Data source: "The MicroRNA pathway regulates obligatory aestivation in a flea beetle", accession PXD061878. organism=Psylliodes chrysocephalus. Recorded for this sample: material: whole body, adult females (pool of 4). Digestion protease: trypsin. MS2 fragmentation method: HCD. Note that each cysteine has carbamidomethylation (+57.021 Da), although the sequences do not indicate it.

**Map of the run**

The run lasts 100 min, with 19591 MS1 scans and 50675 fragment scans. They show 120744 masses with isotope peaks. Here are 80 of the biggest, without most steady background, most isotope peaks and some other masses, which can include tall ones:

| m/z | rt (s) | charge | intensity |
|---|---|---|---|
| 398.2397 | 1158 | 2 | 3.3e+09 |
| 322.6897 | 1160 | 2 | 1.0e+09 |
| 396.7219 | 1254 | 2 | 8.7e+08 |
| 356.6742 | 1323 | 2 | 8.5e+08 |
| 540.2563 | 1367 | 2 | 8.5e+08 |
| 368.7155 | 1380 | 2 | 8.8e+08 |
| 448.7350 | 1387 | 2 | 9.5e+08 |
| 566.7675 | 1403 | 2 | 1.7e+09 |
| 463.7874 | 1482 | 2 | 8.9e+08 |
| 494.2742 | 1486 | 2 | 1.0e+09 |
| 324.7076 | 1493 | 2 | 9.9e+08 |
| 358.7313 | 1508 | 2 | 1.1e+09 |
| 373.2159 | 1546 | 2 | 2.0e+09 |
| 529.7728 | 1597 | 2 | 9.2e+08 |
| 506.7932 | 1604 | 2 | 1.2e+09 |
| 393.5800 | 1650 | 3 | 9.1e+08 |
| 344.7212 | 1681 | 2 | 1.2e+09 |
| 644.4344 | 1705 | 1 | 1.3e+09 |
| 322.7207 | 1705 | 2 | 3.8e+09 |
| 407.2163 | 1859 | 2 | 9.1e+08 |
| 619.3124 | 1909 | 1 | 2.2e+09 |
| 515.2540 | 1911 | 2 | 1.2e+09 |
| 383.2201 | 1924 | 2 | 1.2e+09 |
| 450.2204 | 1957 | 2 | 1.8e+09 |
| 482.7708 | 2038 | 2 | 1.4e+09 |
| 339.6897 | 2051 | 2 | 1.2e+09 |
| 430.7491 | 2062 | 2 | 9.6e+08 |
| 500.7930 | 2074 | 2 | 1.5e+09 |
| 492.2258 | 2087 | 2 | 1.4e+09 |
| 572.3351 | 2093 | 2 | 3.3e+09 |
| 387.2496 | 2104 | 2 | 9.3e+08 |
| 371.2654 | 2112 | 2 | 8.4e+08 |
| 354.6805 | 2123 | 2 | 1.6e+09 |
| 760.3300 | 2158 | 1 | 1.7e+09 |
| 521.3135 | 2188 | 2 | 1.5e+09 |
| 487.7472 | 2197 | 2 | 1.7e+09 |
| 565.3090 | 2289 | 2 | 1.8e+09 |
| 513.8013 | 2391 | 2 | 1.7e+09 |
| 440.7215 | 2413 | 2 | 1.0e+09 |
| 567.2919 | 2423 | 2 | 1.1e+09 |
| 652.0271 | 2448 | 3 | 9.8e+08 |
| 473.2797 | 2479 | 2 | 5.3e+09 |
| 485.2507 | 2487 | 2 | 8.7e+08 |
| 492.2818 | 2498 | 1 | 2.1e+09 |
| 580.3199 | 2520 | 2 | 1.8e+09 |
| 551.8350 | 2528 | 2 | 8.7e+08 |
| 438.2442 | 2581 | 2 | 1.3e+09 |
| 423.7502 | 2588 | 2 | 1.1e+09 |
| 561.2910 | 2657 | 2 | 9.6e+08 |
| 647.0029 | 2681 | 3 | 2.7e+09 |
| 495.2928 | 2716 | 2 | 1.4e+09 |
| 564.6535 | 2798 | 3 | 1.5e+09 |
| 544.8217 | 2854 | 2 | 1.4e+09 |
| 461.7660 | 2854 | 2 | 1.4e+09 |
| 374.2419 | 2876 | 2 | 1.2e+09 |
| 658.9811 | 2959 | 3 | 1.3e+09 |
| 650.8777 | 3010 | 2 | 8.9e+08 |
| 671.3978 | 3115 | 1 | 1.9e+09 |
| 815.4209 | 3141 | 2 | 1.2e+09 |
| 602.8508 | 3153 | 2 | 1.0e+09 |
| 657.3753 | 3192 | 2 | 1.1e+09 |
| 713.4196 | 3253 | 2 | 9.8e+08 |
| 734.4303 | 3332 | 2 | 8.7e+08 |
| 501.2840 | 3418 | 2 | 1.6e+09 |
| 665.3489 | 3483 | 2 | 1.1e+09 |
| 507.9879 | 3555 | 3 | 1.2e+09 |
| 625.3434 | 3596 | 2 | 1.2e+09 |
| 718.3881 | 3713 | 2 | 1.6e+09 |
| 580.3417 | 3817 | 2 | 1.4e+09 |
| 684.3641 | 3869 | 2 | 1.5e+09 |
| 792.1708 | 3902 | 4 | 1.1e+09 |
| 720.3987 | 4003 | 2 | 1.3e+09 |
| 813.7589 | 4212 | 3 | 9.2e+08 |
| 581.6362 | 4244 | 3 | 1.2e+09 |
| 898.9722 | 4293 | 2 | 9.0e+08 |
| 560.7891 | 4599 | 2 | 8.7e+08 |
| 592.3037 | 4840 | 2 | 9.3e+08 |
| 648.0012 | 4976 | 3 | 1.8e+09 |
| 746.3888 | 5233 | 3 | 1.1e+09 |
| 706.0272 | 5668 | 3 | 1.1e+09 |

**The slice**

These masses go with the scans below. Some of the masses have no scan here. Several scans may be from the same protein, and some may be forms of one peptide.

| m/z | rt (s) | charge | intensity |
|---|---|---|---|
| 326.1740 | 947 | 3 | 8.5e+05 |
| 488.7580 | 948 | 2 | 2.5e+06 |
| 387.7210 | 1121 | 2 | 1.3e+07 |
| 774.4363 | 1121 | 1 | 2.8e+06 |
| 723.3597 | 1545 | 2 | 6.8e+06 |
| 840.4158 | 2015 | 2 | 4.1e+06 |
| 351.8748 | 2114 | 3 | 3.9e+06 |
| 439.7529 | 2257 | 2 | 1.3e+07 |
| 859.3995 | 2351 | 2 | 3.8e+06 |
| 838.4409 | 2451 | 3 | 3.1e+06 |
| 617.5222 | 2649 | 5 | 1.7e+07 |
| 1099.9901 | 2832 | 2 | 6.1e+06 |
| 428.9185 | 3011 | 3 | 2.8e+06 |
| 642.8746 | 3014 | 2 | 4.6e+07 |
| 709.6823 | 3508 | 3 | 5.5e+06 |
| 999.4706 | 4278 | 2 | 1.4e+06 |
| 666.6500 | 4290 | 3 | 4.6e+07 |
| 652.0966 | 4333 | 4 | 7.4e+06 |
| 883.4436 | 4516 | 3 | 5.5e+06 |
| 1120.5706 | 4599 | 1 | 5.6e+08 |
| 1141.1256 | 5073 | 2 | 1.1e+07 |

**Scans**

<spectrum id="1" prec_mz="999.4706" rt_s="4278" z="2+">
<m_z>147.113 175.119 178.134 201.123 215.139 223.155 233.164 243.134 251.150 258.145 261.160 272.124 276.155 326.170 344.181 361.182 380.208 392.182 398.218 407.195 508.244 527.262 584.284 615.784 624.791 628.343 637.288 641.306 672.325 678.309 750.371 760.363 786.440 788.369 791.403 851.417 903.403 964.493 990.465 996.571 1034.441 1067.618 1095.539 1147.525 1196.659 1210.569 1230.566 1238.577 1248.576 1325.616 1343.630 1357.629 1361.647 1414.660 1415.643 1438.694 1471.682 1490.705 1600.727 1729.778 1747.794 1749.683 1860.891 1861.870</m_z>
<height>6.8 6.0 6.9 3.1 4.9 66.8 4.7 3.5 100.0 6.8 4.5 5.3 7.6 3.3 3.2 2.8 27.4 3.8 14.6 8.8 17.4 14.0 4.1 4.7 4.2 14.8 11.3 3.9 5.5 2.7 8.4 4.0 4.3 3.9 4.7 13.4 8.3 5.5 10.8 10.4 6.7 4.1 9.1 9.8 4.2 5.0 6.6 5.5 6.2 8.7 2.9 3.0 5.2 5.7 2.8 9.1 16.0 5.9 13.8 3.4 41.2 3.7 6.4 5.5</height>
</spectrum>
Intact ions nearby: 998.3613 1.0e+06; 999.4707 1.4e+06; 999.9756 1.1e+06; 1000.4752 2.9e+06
Ion assignments:
251.150: b2
223.155: a2
1747.794: y15
380.208: b3-18
508.244: y4
1471.682: y13
398.218: b3
527.262: b4
1600.727: y14
851.417: y7
637.288: y5
990.465: precursor-18(2+)
1147.525: b10
1095.539: y9
407.195: y3
750.371: y6
903.403: b8
276.155: y2
147.113: y1
258.145: y2-18
1034.441: b9
1230.566: b11-18
1860.891: y16
1248.576: b11
1490.705: b13
1414.660: y12
964.493: y8
672.325: b12-18(2+)
1361.647: b12
1210.569: y10
215.139: internal LT
615.784: b11-18(2+)
233.164: internal LF-28
261.160: internal LF
624.791: b11(2+)
584.284: b5
641.306: b6
788.369: b7
243.134: internal LE
1729.778: y15-18
326.170: internal TLE-18
344.181: internal TLE
1357.629: y11
Leading candidate: HLFEGGFDMLTLETMEK
Posterior probability: 0.99
Protein: Troponin T (PSYICH_LOCUS3557, A0A9P0CL13)

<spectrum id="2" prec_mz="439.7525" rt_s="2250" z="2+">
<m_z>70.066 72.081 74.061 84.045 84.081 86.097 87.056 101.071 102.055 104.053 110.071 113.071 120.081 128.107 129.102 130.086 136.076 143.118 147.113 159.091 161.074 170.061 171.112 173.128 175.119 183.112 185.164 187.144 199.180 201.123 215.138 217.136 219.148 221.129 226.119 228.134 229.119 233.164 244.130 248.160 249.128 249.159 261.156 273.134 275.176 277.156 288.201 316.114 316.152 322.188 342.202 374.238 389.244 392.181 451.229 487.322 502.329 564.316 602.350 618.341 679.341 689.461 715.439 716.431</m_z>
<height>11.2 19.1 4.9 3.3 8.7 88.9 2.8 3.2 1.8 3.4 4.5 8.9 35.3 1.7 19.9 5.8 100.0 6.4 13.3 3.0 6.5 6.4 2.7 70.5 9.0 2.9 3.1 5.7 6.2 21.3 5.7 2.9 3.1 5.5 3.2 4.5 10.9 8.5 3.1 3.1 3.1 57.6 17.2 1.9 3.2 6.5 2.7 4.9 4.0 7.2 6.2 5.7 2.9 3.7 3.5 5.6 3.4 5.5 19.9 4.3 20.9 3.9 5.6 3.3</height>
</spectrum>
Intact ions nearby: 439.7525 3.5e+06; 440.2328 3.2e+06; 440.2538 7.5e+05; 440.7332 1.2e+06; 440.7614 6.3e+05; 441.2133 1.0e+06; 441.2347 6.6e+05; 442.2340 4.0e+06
Ion assignments:
136.076: imm(Y)
86.097: imm(L/I)
249.159: a2
201.123: internal LD-28
129.102: y1-18
602.350: y5
261.156: y2
147.113: y1
229.119: internal LD
84.081: imm(K-17)
277.156: b2
342.202: internal LDL
130.086: y1-17
374.238: y3
487.322: y4
715.439: y6
228.134: internal LN
618.341: b5
392.181: b3
244.130: y2-17
87.056: imm(N)
Leading candidate: YLDLLNK
Posterior probability: 0.98
Protein: Clu domain-containing protein (PSYICH_LOCUS353, A0A9P0CC40)

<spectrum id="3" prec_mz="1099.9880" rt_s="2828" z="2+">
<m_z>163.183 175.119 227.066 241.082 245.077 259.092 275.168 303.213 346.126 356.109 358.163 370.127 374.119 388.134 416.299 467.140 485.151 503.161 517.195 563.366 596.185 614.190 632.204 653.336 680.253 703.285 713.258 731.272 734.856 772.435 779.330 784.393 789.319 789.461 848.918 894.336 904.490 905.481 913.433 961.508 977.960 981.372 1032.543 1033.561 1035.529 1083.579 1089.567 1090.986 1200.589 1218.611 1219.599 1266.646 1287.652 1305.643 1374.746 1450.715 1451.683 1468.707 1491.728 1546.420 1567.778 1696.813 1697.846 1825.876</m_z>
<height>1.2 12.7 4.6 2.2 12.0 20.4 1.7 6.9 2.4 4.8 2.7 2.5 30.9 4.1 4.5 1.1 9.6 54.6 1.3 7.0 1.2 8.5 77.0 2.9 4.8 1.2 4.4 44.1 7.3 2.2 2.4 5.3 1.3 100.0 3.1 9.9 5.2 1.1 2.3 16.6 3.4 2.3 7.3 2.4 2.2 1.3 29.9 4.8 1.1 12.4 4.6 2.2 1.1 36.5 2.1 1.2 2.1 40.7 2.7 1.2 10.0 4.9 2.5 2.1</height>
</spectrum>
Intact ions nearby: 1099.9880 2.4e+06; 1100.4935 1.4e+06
Ion assignments:
789.461: y6
632.204: b5
503.161: b4
731.272: b6
1468.707: y13
1305.643: y12
374.119: b3
1089.567: y10
259.092: internal EE
961.508: y8
175.119: y1
1218.611: y11
245.077: b2
1567.778: y14
894.336: b7
485.151: b4-18
614.190: b5-18
734.856: y13(2+)
1032.543: y9
563.366: y4
303.213: y2
784.393: y14(2+)
904.490: y7
1696.813: y15
356.109: b3-18
1090.986: precursor-18(2+)
227.066: b2-18
416.299: y3
713.258: b6-18
388.134: internal EEE
977.960: y17(2+)
848.918: y15(2+)
358.163: internal EEV
370.127: internal EEE-18
346.126: a3
913.433: y16(2+)
981.372: b8
241.082: internal EE-18
772.435: y6-17
1451.683: y13-17
1200.589: y11-18
Leading candidate: [+42.0106]-SDEEEVYSEGAGDPEFIKR
Posterior probability: 0.99
Protein: Troponin T (PSYICH_LOCUS3557, A0A9P0CL13)

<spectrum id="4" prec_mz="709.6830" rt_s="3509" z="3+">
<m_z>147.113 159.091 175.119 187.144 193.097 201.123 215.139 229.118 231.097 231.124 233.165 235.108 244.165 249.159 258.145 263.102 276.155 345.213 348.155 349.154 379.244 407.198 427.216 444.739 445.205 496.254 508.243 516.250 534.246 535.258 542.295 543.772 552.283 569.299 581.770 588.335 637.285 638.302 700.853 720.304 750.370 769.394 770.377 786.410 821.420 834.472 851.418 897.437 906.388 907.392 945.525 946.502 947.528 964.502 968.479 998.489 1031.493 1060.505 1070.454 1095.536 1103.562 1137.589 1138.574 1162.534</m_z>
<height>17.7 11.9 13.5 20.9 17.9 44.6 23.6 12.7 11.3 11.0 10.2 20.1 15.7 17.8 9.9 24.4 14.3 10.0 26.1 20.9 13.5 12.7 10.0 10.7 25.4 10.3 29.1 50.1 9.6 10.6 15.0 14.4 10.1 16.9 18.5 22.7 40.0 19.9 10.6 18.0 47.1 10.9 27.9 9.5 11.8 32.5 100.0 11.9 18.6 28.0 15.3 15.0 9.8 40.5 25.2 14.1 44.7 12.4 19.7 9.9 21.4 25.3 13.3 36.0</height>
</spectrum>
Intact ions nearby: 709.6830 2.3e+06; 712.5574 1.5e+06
Ion assignments:
851.418: y7
516.250: b9(2+)
750.370: y6
1031.493: b9
964.502: y8
637.285: y5
1162.534: b10
508.243: y4
263.102: internal FD
215.139: internal LT
187.144: internal LT-28
235.108: internal FD-28
581.770: b10(2+)
147.113: y1
276.155: y2
379.244: b3
407.198: y3
231.097: internal ET
769.394: b7
258.145: y2-18
1095.536: y9
Leading candidate: KHLFEGGFDMLTLETMEK as its M+1 isotope
Posterior probability: 0.99
Protein: Troponin T (PSYICH_LOCUS3557, A0A9P0CL13)

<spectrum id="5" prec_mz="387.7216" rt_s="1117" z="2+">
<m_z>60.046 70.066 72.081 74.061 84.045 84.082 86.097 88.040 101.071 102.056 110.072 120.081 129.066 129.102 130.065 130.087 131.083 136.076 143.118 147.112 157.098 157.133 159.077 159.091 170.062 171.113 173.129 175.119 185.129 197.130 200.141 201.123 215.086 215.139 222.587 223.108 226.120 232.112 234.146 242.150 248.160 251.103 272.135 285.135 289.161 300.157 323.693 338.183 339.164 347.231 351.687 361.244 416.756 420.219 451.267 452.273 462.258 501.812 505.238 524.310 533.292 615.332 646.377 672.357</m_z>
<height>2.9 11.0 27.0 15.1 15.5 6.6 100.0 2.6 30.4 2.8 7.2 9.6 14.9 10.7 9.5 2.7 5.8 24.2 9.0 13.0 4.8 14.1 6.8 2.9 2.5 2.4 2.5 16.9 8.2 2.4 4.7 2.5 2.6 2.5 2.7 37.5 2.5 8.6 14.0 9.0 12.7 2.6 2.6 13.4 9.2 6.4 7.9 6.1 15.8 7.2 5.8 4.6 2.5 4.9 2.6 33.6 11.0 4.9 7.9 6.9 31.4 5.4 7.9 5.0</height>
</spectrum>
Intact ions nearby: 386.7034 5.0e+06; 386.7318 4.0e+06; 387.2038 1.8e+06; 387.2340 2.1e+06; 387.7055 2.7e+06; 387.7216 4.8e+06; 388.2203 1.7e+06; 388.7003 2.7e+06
Ion assignments:
86.097: imm(L/I)
533.292: y5
101.071: a2
129.066: b2
234.146: y2
147.112: y1
462.258: y4
129.102: y1-18
242.150: b3
323.693: y6(2+)
646.377: y6
347.231: y3
84.082: imm(K-17)
300.157: internal IAD
60.046: imm(S)
130.087: y1-17
88.040: imm(D)
Leading candidate: GAIADISK
Posterior probability: 0.90
Protein: Aspartate aminotransferase (PSYICH_LOCUS13423, A0A9P0D3T5)

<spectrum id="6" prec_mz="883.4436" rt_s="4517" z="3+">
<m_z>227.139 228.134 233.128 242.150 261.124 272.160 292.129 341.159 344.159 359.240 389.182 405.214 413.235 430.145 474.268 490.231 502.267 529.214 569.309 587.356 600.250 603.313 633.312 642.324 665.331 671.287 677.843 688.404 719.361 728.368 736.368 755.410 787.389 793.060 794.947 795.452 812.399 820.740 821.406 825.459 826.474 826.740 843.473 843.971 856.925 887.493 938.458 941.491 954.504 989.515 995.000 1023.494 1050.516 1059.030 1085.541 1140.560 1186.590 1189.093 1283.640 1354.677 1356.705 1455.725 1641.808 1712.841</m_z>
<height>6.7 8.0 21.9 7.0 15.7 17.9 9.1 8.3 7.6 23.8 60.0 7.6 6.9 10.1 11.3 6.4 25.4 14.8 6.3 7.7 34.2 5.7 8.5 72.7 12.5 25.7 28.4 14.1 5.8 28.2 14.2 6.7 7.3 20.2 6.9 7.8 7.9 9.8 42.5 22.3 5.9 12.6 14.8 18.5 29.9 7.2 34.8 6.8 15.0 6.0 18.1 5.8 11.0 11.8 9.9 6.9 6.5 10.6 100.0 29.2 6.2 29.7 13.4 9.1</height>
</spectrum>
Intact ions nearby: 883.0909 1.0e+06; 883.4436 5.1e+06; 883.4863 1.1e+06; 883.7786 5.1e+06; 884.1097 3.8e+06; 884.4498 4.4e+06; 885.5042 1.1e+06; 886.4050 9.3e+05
Ion assignments:
1283.640: y11
642.324: y11(2+)
389.182: internal PYQ
821.406: y14(2+)
938.458: y16(2+)
856.925: y15(2+)
1455.725: y13
1354.677: y12
677.843: y12(2+)
728.368: y13(2+)
502.267: internal PYQL
359.240: y3
825.459: y7
233.128: internal PY-28
793.060: y20(3+)
995.000: y17(2+)
272.160: b3
261.124: internal PY
954.504: y8
736.368: internal PYQLYA
688.404: y6
1641.808: y14
826.740: y21(3+)
665.331: internal PYQLY
1059.030: y18(2+)
474.268: y4
1050.516: y18-17(2+)
1189.093: y20(2+)
1085.541: y9
1712.841: y15
292.129: internal YQ
812.399: y14-18(2+)
587.356: y5
405.214: internal YQL
242.150: internal QL
1140.560: y19(2+)
413.235: y7(2+)
755.410: b7-18
1186.590: y10
490.231: internal TPYQ
989.515: b9-18
719.361: y13-18(2+)
Leading candidate: VATPYQLYAWTAPTMEHTLDAIR
Posterior probability: 0.99
Protein: Clu domain-containing protein (PSYICH_LOCUS353, A0A9P0CC40)

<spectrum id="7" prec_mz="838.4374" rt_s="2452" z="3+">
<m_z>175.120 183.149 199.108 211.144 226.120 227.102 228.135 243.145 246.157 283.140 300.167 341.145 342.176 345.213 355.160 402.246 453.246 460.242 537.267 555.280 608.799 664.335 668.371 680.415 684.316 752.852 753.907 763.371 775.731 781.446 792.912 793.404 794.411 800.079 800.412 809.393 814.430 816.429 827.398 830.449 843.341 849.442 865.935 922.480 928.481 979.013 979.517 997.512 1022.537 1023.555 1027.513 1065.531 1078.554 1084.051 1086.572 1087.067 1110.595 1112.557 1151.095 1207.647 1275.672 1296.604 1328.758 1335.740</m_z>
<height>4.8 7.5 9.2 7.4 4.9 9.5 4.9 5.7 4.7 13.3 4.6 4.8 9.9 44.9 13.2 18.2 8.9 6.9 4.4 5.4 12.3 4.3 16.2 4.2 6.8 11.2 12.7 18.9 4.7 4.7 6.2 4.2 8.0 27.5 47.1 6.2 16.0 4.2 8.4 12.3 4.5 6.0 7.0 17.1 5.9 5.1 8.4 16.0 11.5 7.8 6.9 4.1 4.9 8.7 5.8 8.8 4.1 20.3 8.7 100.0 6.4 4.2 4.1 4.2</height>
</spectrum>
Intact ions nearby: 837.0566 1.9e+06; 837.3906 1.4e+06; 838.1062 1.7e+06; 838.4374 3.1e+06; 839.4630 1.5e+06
Ion assignments:
800.412: y22(3+) M+1
345.213: y3
800.079: y22(3+)
922.480: y17(2+)
814.430: y8
355.160: internal PEQ
1022.537: y19(2+)
752.852: y14(2+)
1087.067: y20(2+) M+1
1084.051: b20(2+)
1151.095: y21(2+)
979.517: y18(2+) M+1
183.149: a2
211.144: b2
865.935: y16(2+)
460.242: y4
684.316: y13(2+)
809.393: y15(2+)
849.442: b15(2+)
928.481: y9
1086.572: y20(2+)
555.280: b5
979.013: y18(2+)
781.446: b7
537.267: b5-18
1296.604: y12
1065.531: y10
Leading candidate: IPEQSIILLHACAHNPTGVDPTK as its M+2 isotope
Posterior probability: 0.99
Protein: Aspartate aminotransferase (PSYICH_LOCUS13423, A0A9P0D3T5)

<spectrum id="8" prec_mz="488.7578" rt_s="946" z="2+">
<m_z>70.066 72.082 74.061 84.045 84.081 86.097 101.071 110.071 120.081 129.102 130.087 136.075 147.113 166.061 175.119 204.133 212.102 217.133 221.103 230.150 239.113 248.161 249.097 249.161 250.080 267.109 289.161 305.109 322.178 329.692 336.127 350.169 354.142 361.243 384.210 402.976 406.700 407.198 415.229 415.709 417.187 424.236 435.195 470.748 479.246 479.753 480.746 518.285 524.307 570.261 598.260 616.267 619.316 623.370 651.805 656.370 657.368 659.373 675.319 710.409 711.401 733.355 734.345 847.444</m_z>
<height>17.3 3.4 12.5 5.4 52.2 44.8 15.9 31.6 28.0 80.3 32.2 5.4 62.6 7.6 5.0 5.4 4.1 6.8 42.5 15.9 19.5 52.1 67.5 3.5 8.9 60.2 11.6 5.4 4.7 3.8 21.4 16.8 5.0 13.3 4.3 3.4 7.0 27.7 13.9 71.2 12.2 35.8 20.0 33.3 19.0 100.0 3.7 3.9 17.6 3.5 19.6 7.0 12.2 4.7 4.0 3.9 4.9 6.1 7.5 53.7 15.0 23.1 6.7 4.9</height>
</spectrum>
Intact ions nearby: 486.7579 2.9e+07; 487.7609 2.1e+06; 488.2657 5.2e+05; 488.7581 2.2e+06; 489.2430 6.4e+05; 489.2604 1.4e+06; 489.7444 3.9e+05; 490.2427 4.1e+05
Ion assignments:
479.753: precursor-18(2+)
129.102: y1-18
415.709: b7(2+)
249.097: b2-18
147.113: y1
267.109: b2
710.409: y6
84.081: imm(K-17)
248.161: y2
86.097: imm(L/I)
424.236: y7(2+)
130.087: y1-17
110.071: imm(H)
336.127: b3-18
435.195: b4-18
598.260: b5-18
239.113: a2
524.307: y4
350.169: internal SVY
230.150: y2-18
415.229: y7-18(2+)
361.243: y3
74.061: imm(T)
406.700: b7-18(2+)
616.267: b5
84.045: imm(E-18)
136.075: imm(Y)
354.142: b3
623.370: y5
72.082: imm(V)
Leading candidate: EHSVYLTK
Posterior probability: 0.99
Protein: Aspartate aminotransferase (PSYICH_LOCUS13423, A0A9P0D3T5)

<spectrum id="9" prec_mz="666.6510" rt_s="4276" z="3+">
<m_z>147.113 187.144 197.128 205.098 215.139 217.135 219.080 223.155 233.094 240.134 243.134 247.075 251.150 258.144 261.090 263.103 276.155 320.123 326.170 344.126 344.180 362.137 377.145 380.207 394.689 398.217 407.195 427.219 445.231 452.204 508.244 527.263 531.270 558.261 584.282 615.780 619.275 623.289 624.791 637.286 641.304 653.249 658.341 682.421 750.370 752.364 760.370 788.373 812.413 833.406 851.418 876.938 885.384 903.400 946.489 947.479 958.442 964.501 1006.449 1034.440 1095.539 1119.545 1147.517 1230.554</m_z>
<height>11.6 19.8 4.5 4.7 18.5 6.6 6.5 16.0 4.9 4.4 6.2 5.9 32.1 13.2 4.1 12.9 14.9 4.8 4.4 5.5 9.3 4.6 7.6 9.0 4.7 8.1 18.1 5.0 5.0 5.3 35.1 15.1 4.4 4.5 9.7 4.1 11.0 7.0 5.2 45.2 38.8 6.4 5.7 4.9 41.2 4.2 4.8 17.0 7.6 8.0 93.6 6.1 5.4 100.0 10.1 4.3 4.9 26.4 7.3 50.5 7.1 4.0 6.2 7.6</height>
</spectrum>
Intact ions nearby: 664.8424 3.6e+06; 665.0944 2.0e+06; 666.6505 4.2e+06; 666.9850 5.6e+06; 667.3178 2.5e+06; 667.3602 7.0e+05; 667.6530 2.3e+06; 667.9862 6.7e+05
The same neutral mass as scan 1, in a different charge state and at about the same time. Recurring here: scan 1's y2, y3, y4, y5, y6, y7, y8 and y9.
Ion assignments:
903.400: b8
851.418: y7
1034.440: b9
637.286: y5
750.370: y6
641.304: b6
508.244: y4
251.150: b2
964.501: y8
187.144: internal LT-28
215.139: internal LT
407.195: y3
788.373: b7
223.155: a2
527.263: b4
276.155: y2
258.144: y2-18
263.103: internal FD
147.113: y1
619.275: y5-18
946.489: y8-18
584.282: b5
344.180: internal TLE
380.207: b3-18
398.217: b3
833.406: y7-18
1230.554: b11-18
377.145: internal GGFD
1006.449: a9
1095.539: y9
623.289: b6-18
219.080: internal DM-28
243.134: internal LE
1147.517: b10
247.075: internal DM
344.126: internal ETM-18
885.384: b8-18
452.204: b8(2+)
624.791: b11(2+)
445.231: internal TLET
233.094: internal TM
320.123: internal GFD
394.689: b7(2+)
205.098: internal GF
362.137: internal ETM
197.128: internal LT-18
326.170: internal TLE-18
947.479: y8-17
615.780: b11-18(2+)
261.090: internal ME
Leading candidate: HLFEGGFDMLTLETMEK
Posterior probability: 0.99
Protein: Troponin T (PSYICH_LOCUS3557, A0A9P0CL13)

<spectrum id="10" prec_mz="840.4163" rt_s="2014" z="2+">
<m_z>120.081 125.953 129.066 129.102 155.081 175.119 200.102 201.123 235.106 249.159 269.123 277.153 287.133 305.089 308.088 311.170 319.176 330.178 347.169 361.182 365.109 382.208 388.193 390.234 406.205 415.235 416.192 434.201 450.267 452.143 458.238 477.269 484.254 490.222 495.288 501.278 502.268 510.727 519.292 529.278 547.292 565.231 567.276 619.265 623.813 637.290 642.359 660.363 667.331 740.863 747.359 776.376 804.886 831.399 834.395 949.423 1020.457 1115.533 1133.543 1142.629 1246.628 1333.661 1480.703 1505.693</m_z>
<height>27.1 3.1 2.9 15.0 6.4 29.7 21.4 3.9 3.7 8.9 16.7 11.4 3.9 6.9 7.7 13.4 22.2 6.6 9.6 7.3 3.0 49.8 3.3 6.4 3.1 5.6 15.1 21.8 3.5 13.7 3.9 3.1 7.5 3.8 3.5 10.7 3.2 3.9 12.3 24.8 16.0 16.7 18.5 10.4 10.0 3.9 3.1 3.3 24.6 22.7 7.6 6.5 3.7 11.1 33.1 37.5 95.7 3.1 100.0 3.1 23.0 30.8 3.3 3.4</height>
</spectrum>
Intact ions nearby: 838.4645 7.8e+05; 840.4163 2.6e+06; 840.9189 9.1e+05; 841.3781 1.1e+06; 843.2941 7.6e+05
Ion assignments:
1133.543: y10
1020.457: y9
949.423: y8
834.395: y7
1333.661: y12
175.119: y1
120.081: imm(F)
529.278: b6-18
667.331: y12(2+)
1246.628: y11
740.863: y13(2+)
319.176: a4
434.201: b5
200.102: b3
567.276: y10(2+)
547.292: b6
416.192: b5-18
519.292: a6
831.399: precursor-18(2+)
619.265: y5
623.813: y11(2+)
347.169: b4
747.359: y6
361.182: y3
776.376: y14(2+)
510.727: y9(2+)
201.123: internal SI
490.222: y4
235.106: internal FS
804.886: y15(2+)
1505.693: b15
1480.703: y13
660.363: b7
406.205: a5
642.359: b7-18
1115.533: y10-18
129.066: b2
Leading candidate: AGAFSIIADSKEEADR
Posterior probability: 0.99
Protein: Aspartate aminotransferase (PSYICH_LOCUS13423, A0A9P0D3T5)

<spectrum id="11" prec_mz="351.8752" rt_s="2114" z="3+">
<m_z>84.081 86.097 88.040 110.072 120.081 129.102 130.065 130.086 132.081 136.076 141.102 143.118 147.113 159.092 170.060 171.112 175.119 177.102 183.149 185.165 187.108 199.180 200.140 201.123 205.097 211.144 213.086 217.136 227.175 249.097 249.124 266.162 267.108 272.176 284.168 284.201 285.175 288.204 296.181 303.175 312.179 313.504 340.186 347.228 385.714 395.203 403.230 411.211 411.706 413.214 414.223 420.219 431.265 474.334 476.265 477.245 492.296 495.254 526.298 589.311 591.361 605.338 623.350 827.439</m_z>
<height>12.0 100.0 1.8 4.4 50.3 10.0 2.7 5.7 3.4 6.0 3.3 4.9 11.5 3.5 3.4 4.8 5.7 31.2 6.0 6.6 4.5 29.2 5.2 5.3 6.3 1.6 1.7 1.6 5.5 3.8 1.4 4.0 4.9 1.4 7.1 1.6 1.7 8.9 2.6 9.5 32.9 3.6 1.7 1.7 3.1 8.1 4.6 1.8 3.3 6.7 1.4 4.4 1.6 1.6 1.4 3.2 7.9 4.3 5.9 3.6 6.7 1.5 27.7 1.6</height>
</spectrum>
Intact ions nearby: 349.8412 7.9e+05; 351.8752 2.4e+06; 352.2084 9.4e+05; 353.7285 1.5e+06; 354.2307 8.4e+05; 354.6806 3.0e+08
Ion assignments:
86.097: imm(L/I)
120.081: imm(F)
312.179: y5(2+)
177.102: internal GF-28
199.180: a2
623.350: y5
84.081: imm(K-17)
147.113: y1
129.102: y1-18
303.175: y5-18(2+)
395.203: y3-18
284.168: y2
413.214: y3
205.097: internal GF
183.149: internal PI-28
526.298: y4
130.086: y1-17
227.175: b2
267.108: internal EH
143.118: internal LG-28
171.112: internal LG
110.072: imm(H)
266.162: y2-18
249.097: internal EH-18
477.245: internal PIEH
385.714: y6(2+)
340.186: internal PIE
827.439: y7
211.144: internal PI
431.265: b4
605.338: y5-18
414.223: y7(2+)
Leading candidate: LLGFPIEHK
Posterior probability: 0.99
Protein: Clu domain-containing protein (PSYICH_LOCUS353, A0A9P0CC40)

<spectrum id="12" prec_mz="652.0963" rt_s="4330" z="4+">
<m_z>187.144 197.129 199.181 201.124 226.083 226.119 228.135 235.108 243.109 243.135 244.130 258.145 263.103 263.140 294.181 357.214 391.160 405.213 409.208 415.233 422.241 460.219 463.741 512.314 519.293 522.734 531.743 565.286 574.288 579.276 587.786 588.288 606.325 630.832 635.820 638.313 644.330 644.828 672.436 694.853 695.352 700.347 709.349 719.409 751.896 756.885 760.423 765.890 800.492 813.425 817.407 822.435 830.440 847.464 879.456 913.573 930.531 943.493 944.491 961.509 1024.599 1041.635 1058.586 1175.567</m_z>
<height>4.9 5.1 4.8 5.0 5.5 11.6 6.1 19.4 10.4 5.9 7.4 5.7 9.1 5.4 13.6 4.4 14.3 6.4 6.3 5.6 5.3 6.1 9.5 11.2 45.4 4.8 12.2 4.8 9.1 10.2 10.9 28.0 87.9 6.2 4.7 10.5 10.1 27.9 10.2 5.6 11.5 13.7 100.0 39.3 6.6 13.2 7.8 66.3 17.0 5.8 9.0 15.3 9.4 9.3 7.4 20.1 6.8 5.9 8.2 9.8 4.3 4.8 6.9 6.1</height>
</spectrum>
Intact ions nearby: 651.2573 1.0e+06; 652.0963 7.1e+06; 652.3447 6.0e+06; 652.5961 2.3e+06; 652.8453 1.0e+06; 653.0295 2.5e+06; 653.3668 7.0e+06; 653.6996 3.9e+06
Ion assignments:
709.349: b13(2+)
606.325: y5
765.890: b14(2+)
519.293: y4
719.409: y6
588.288: b11(2+)
644.828: b12(2+)
822.435: b15(2+)
700.347: b13-18(2+)
294.181: y2
756.885: b14-18(2+)
531.743: b10(2+)
226.119: b3-18
243.109: internal NQ
579.276: b11-18(2+)
961.509: y8
830.440: y7-17
847.464: y7
944.491: y8-17
244.130: b3
879.456: b16(2+)
405.213: y3-17
228.135: internal LN
460.219: internal SPQF
1175.567: b11
943.493: b17(2+)
243.135: internal IE
813.425: b15-18(2+)
415.233: y7-18(2+)
422.241: y3
201.124: internal SL
522.734: b10-18(2+)
635.820: b12-18(2+)
Leading candidate: AATPSHLCHSLIELLNQISPQFK as its M+1 isotope
Posterior probability: 0.99
Protein: Clu domain-containing protein (PSYICH_LOCUS353, A0A9P0CC40)

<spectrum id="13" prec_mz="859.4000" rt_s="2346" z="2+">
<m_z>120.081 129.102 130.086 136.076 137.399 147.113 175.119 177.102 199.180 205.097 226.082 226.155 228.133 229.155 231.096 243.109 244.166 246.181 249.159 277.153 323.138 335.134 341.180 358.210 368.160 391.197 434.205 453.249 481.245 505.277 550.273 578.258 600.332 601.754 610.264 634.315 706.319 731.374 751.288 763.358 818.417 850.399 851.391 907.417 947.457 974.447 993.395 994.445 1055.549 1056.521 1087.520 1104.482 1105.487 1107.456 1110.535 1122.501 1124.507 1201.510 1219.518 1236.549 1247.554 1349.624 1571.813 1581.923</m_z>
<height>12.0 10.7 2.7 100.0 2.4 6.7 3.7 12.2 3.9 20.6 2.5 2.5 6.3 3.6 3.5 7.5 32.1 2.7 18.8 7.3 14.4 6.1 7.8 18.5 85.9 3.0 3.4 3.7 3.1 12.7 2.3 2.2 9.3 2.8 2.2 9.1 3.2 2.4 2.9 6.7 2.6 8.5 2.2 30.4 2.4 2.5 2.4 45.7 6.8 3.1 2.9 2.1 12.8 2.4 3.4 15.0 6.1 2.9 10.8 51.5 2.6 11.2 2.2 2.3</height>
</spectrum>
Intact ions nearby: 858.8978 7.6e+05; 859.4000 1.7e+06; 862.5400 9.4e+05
Ion assignments:
136.076: imm(Y)
368.160: b3
1236.549: y11
994.445: y9
244.166: y2
907.417: y8
205.097: b2
249.159: internal YI-28
358.210: y3
1122.501: y10
1105.487: y10-17
505.277: y4
177.102: a2
120.081: imm(F)
1349.624: y12
1219.518: y11-17
129.102: y1-18
634.315: y5
850.399: y7
341.180: y3-17
243.109: internal NQ
277.153: internal YI
763.358: y6
147.113: y1
228.133: internal IN
453.249: a4
706.319: b6-17
481.245: b4
391.197: internal YIN
130.086: y1-17
226.155: y2-18
610.264: y11-17(2+)
578.258: b5-17
Leading candidate: GFYINQSGSEEFNPK as its M+1 isotope
Posterior probability: 0.99
Protein: Clu domain-containing protein (PSYICH_LOCUS353, A0A9P0CC40)

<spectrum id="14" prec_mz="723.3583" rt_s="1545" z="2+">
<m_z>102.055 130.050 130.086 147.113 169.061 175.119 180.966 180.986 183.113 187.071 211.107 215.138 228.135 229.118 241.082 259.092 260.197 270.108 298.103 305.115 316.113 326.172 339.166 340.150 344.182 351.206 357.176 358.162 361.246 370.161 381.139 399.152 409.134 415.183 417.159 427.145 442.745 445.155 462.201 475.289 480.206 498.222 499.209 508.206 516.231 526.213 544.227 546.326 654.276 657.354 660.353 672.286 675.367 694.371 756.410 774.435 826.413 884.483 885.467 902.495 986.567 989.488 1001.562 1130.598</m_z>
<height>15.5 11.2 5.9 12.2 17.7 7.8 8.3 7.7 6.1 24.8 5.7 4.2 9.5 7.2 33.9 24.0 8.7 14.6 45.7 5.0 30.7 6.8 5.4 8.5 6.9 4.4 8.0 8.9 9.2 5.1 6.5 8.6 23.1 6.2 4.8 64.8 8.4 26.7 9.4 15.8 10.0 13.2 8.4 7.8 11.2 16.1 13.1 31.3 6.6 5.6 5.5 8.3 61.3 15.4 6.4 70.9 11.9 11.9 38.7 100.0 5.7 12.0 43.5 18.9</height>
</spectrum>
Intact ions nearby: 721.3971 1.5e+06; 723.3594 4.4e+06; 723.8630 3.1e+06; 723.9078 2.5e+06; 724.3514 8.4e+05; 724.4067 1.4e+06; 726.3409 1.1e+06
Ion assignments:
902.495: y8
774.435: y7
427.145: b4-18
675.367: y6
298.103: b3-18
1001.562: y9
885.467: y8-17
241.082: internal EE-18
546.326: y5
316.113: b3
445.155: b4
187.071: b2
259.092: internal EE
1130.598: y10
169.061: b2-18
526.213: b5-18
475.289: y4
102.055: a1
544.227: b5
147.113: y1
884.483: y8-18
516.231: a5
228.135: internal VQ
361.246: y3
358.162: internal EEV
260.197: y2
340.150: internal EEV-18
442.745: y8-18(2+)
672.286: b6
357.176: internal EVQ
229.118: internal EV
654.276: b6-18
415.183: internal GEEV
130.086: y1-17
211.107: internal EV-18
657.354: y6-18
339.166: internal EVQ-18
417.159: a4
215.138: internal TI
Leading candidate: EGEEVQVEANTIK
Posterior probability: 0.99
Protein: Thioesterase domain-containing protein (PSYICH_LOCUS9552, A0A9P0GCG7)

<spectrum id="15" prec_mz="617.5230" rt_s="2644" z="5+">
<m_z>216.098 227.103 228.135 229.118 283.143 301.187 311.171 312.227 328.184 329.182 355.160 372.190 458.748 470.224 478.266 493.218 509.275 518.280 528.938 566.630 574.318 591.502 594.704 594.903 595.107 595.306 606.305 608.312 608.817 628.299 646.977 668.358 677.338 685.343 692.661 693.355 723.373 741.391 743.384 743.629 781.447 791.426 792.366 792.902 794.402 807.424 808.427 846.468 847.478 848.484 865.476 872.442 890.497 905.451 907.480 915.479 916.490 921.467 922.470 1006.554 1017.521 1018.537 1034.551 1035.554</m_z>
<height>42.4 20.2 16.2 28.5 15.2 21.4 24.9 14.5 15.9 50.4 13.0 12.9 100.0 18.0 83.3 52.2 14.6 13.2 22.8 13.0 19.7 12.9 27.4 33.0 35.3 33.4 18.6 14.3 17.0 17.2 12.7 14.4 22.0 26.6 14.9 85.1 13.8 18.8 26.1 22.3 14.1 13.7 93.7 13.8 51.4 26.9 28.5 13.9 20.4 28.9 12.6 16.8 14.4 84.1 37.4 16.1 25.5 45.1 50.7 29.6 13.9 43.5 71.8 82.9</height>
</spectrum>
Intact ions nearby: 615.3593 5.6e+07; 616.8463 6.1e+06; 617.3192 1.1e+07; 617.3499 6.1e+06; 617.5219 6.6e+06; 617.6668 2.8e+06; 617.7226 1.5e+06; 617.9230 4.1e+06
Ion assignments:
458.748: y7(2+)
693.355: y12(2+)
595.107: y26(5+) M+2
595.306: y26(5+) M+3
594.903: y26(5+) M+1
594.704: y26(5+)
916.490: y7
872.442: y23(3+)
692.661: y18(3+)
668.358: b6
781.447: b7
1017.521: b19-18(2+)
566.630: b15(3+)
646.977: y17(3+)
Leading candidate: IPEQSIILLHACAHNPTGVDPTKEQWK as its M+1 isotope
Posterior probability: 0.75
Protein: Aspartate aminotransferase (PSYICH_LOCUS13423, A0A9P0D3T5), if the peptide is right

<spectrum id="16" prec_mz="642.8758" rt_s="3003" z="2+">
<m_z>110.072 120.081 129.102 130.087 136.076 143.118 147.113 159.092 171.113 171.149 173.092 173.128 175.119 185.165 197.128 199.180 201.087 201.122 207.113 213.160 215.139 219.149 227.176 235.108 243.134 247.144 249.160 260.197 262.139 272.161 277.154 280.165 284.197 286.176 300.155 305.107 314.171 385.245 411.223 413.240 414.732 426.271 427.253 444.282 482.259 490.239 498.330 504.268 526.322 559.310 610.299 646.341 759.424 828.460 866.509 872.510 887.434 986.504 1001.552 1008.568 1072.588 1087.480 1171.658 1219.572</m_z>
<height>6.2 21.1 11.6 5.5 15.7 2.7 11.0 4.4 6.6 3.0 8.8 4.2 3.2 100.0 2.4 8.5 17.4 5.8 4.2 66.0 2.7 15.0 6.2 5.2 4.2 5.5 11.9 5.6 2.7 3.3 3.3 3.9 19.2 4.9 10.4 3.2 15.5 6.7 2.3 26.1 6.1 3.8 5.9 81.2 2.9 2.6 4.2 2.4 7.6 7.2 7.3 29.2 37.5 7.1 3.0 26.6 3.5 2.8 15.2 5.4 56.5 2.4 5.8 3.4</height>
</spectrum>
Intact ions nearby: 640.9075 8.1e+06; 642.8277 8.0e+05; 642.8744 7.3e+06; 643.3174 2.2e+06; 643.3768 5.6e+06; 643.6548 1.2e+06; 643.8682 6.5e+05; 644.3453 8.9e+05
Ion assignments:
185.165: a2
444.282: y4
213.160: b2
1072.588: y10
759.424: y7
646.341: y6
872.510: y8
413.240: b4
284.197: b3
201.087: internal AE
314.171: internal AEI
1001.552: y9
129.102: y1-18
147.113: y1
300.155: internal VAE
173.092: internal AE-28
199.180: internal IL-28
526.322: b5
559.310: y5
385.245: a4
171.113: internal VA
227.176: internal IL
427.253: y4-17
1171.658: y11
201.122: internal LS
260.197: y2
130.087: y1-17
243.134: internal EI
498.330: a5
173.128: internal LS-28
426.271: y4-18
143.118: internal VA-28
215.139: internal EI-28
Leading candidate: IVAEILSDPSLK
Posterior probability: 0.99
Protein: Aspartate aminotransferase (PSYICH_LOCUS13423, A0A9P0D3T5)

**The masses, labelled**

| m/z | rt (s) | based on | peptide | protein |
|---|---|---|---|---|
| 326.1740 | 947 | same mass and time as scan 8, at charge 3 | EHSVYLTK | Aspartate aminotransferase (A0A9P0D3T5) |
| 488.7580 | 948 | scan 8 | EHSVYLTK | Aspartate aminotransferase (A0A9P0D3T5) |
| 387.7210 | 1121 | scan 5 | GAIADISK | Aspartate aminotransferase (A0A9P0D3T5) |
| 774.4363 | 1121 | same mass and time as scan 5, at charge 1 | GAIADISK | Aspartate aminotransferase (A0A9P0D3T5) |
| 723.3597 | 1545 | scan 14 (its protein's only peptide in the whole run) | EGEEVQVEANTIK | Thioesterase domain-containing protein (A0A9P0GCG7) (rests on one peptide) |
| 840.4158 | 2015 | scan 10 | AGAFSIIADSKEEADR | Aspartate aminotransferase (A0A9P0D3T5) |
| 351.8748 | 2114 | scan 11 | LLGFPIEHK | Clu domain-containing protein (A0A9P0CC40) |
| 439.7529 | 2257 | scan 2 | YLDLLNK | Clu domain-containing protein (A0A9P0CC40) |
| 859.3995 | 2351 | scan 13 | GFYINQSGSEEFNPK as its M+1 isotope | Clu domain-containing protein (A0A9P0CC40) |
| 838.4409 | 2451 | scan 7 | IPEQSIILLHACAHNPTGVDPTK as its M+2 isotope | Aspartate aminotransferase (A0A9P0D3T5) |
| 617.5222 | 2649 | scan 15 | IPEQSIILLHACAHNPTGVDPTKEQWK as its M+1 isotope (uncertain) | Aspartate aminotransferase (A0A9P0D3T5), if the peptide is right |
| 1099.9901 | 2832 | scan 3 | [+42.0106]-SDEEEVYSEGAGDPEFIKR | Troponin T (A0A9P0CL13) |
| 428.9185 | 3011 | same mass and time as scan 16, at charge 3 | IVAEILSDPSLK | Aspartate aminotransferase (A0A9P0D3T5) |
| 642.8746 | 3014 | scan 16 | IVAEILSDPSLK | Aspartate aminotransferase (A0A9P0D3T5) |
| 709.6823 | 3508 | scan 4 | KHLFEGGFDMLTLETMEK as its M+1 isotope | Troponin T (A0A9P0CL13) |
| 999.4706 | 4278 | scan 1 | HLFEGGFDMLTLETMEK | Troponin T (A0A9P0CL13) |
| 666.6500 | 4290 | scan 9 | HLFEGGFDMLTLETMEK | Troponin T (A0A9P0CL13) |
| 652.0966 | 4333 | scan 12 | AATPSHLCHSLIELLNQISPQFK as its M+1 isotope | Clu domain-containing protein (A0A9P0CC40) |
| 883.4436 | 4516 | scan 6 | VATPYQLYAWTAPTMEHTLDAIR | Clu domain-containing protein (A0A9P0CC40) |
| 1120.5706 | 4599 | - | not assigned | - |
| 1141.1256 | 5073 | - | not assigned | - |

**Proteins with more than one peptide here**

- Scans 1, 3, 4 and 9: 3 peptides of Troponin T (PSYICH_LOCUS3557, A0A9P0CL13). These scans cover residues 2-20 and 260-277 of its 361 residues.
- Scans 2, 6, 11, 12 and 13: 5 peptides of Clu domain-containing protein (PSYICH_LOCUS353, A0A9P0CC40). These scans cover residues 280-317, 336-358, 540-546 and 613-621 of its 897 residues.
- Scans 5, 7, 8, 10 and 16: 5 peptides of Aspartate aminotransferase (PSYICH_LOCUS13423, A0A9P0D3T5). These scans cover residues 187-217, 282-297, 320-331 and 391-398 of its 424 residues. Scan 15 may belong here too.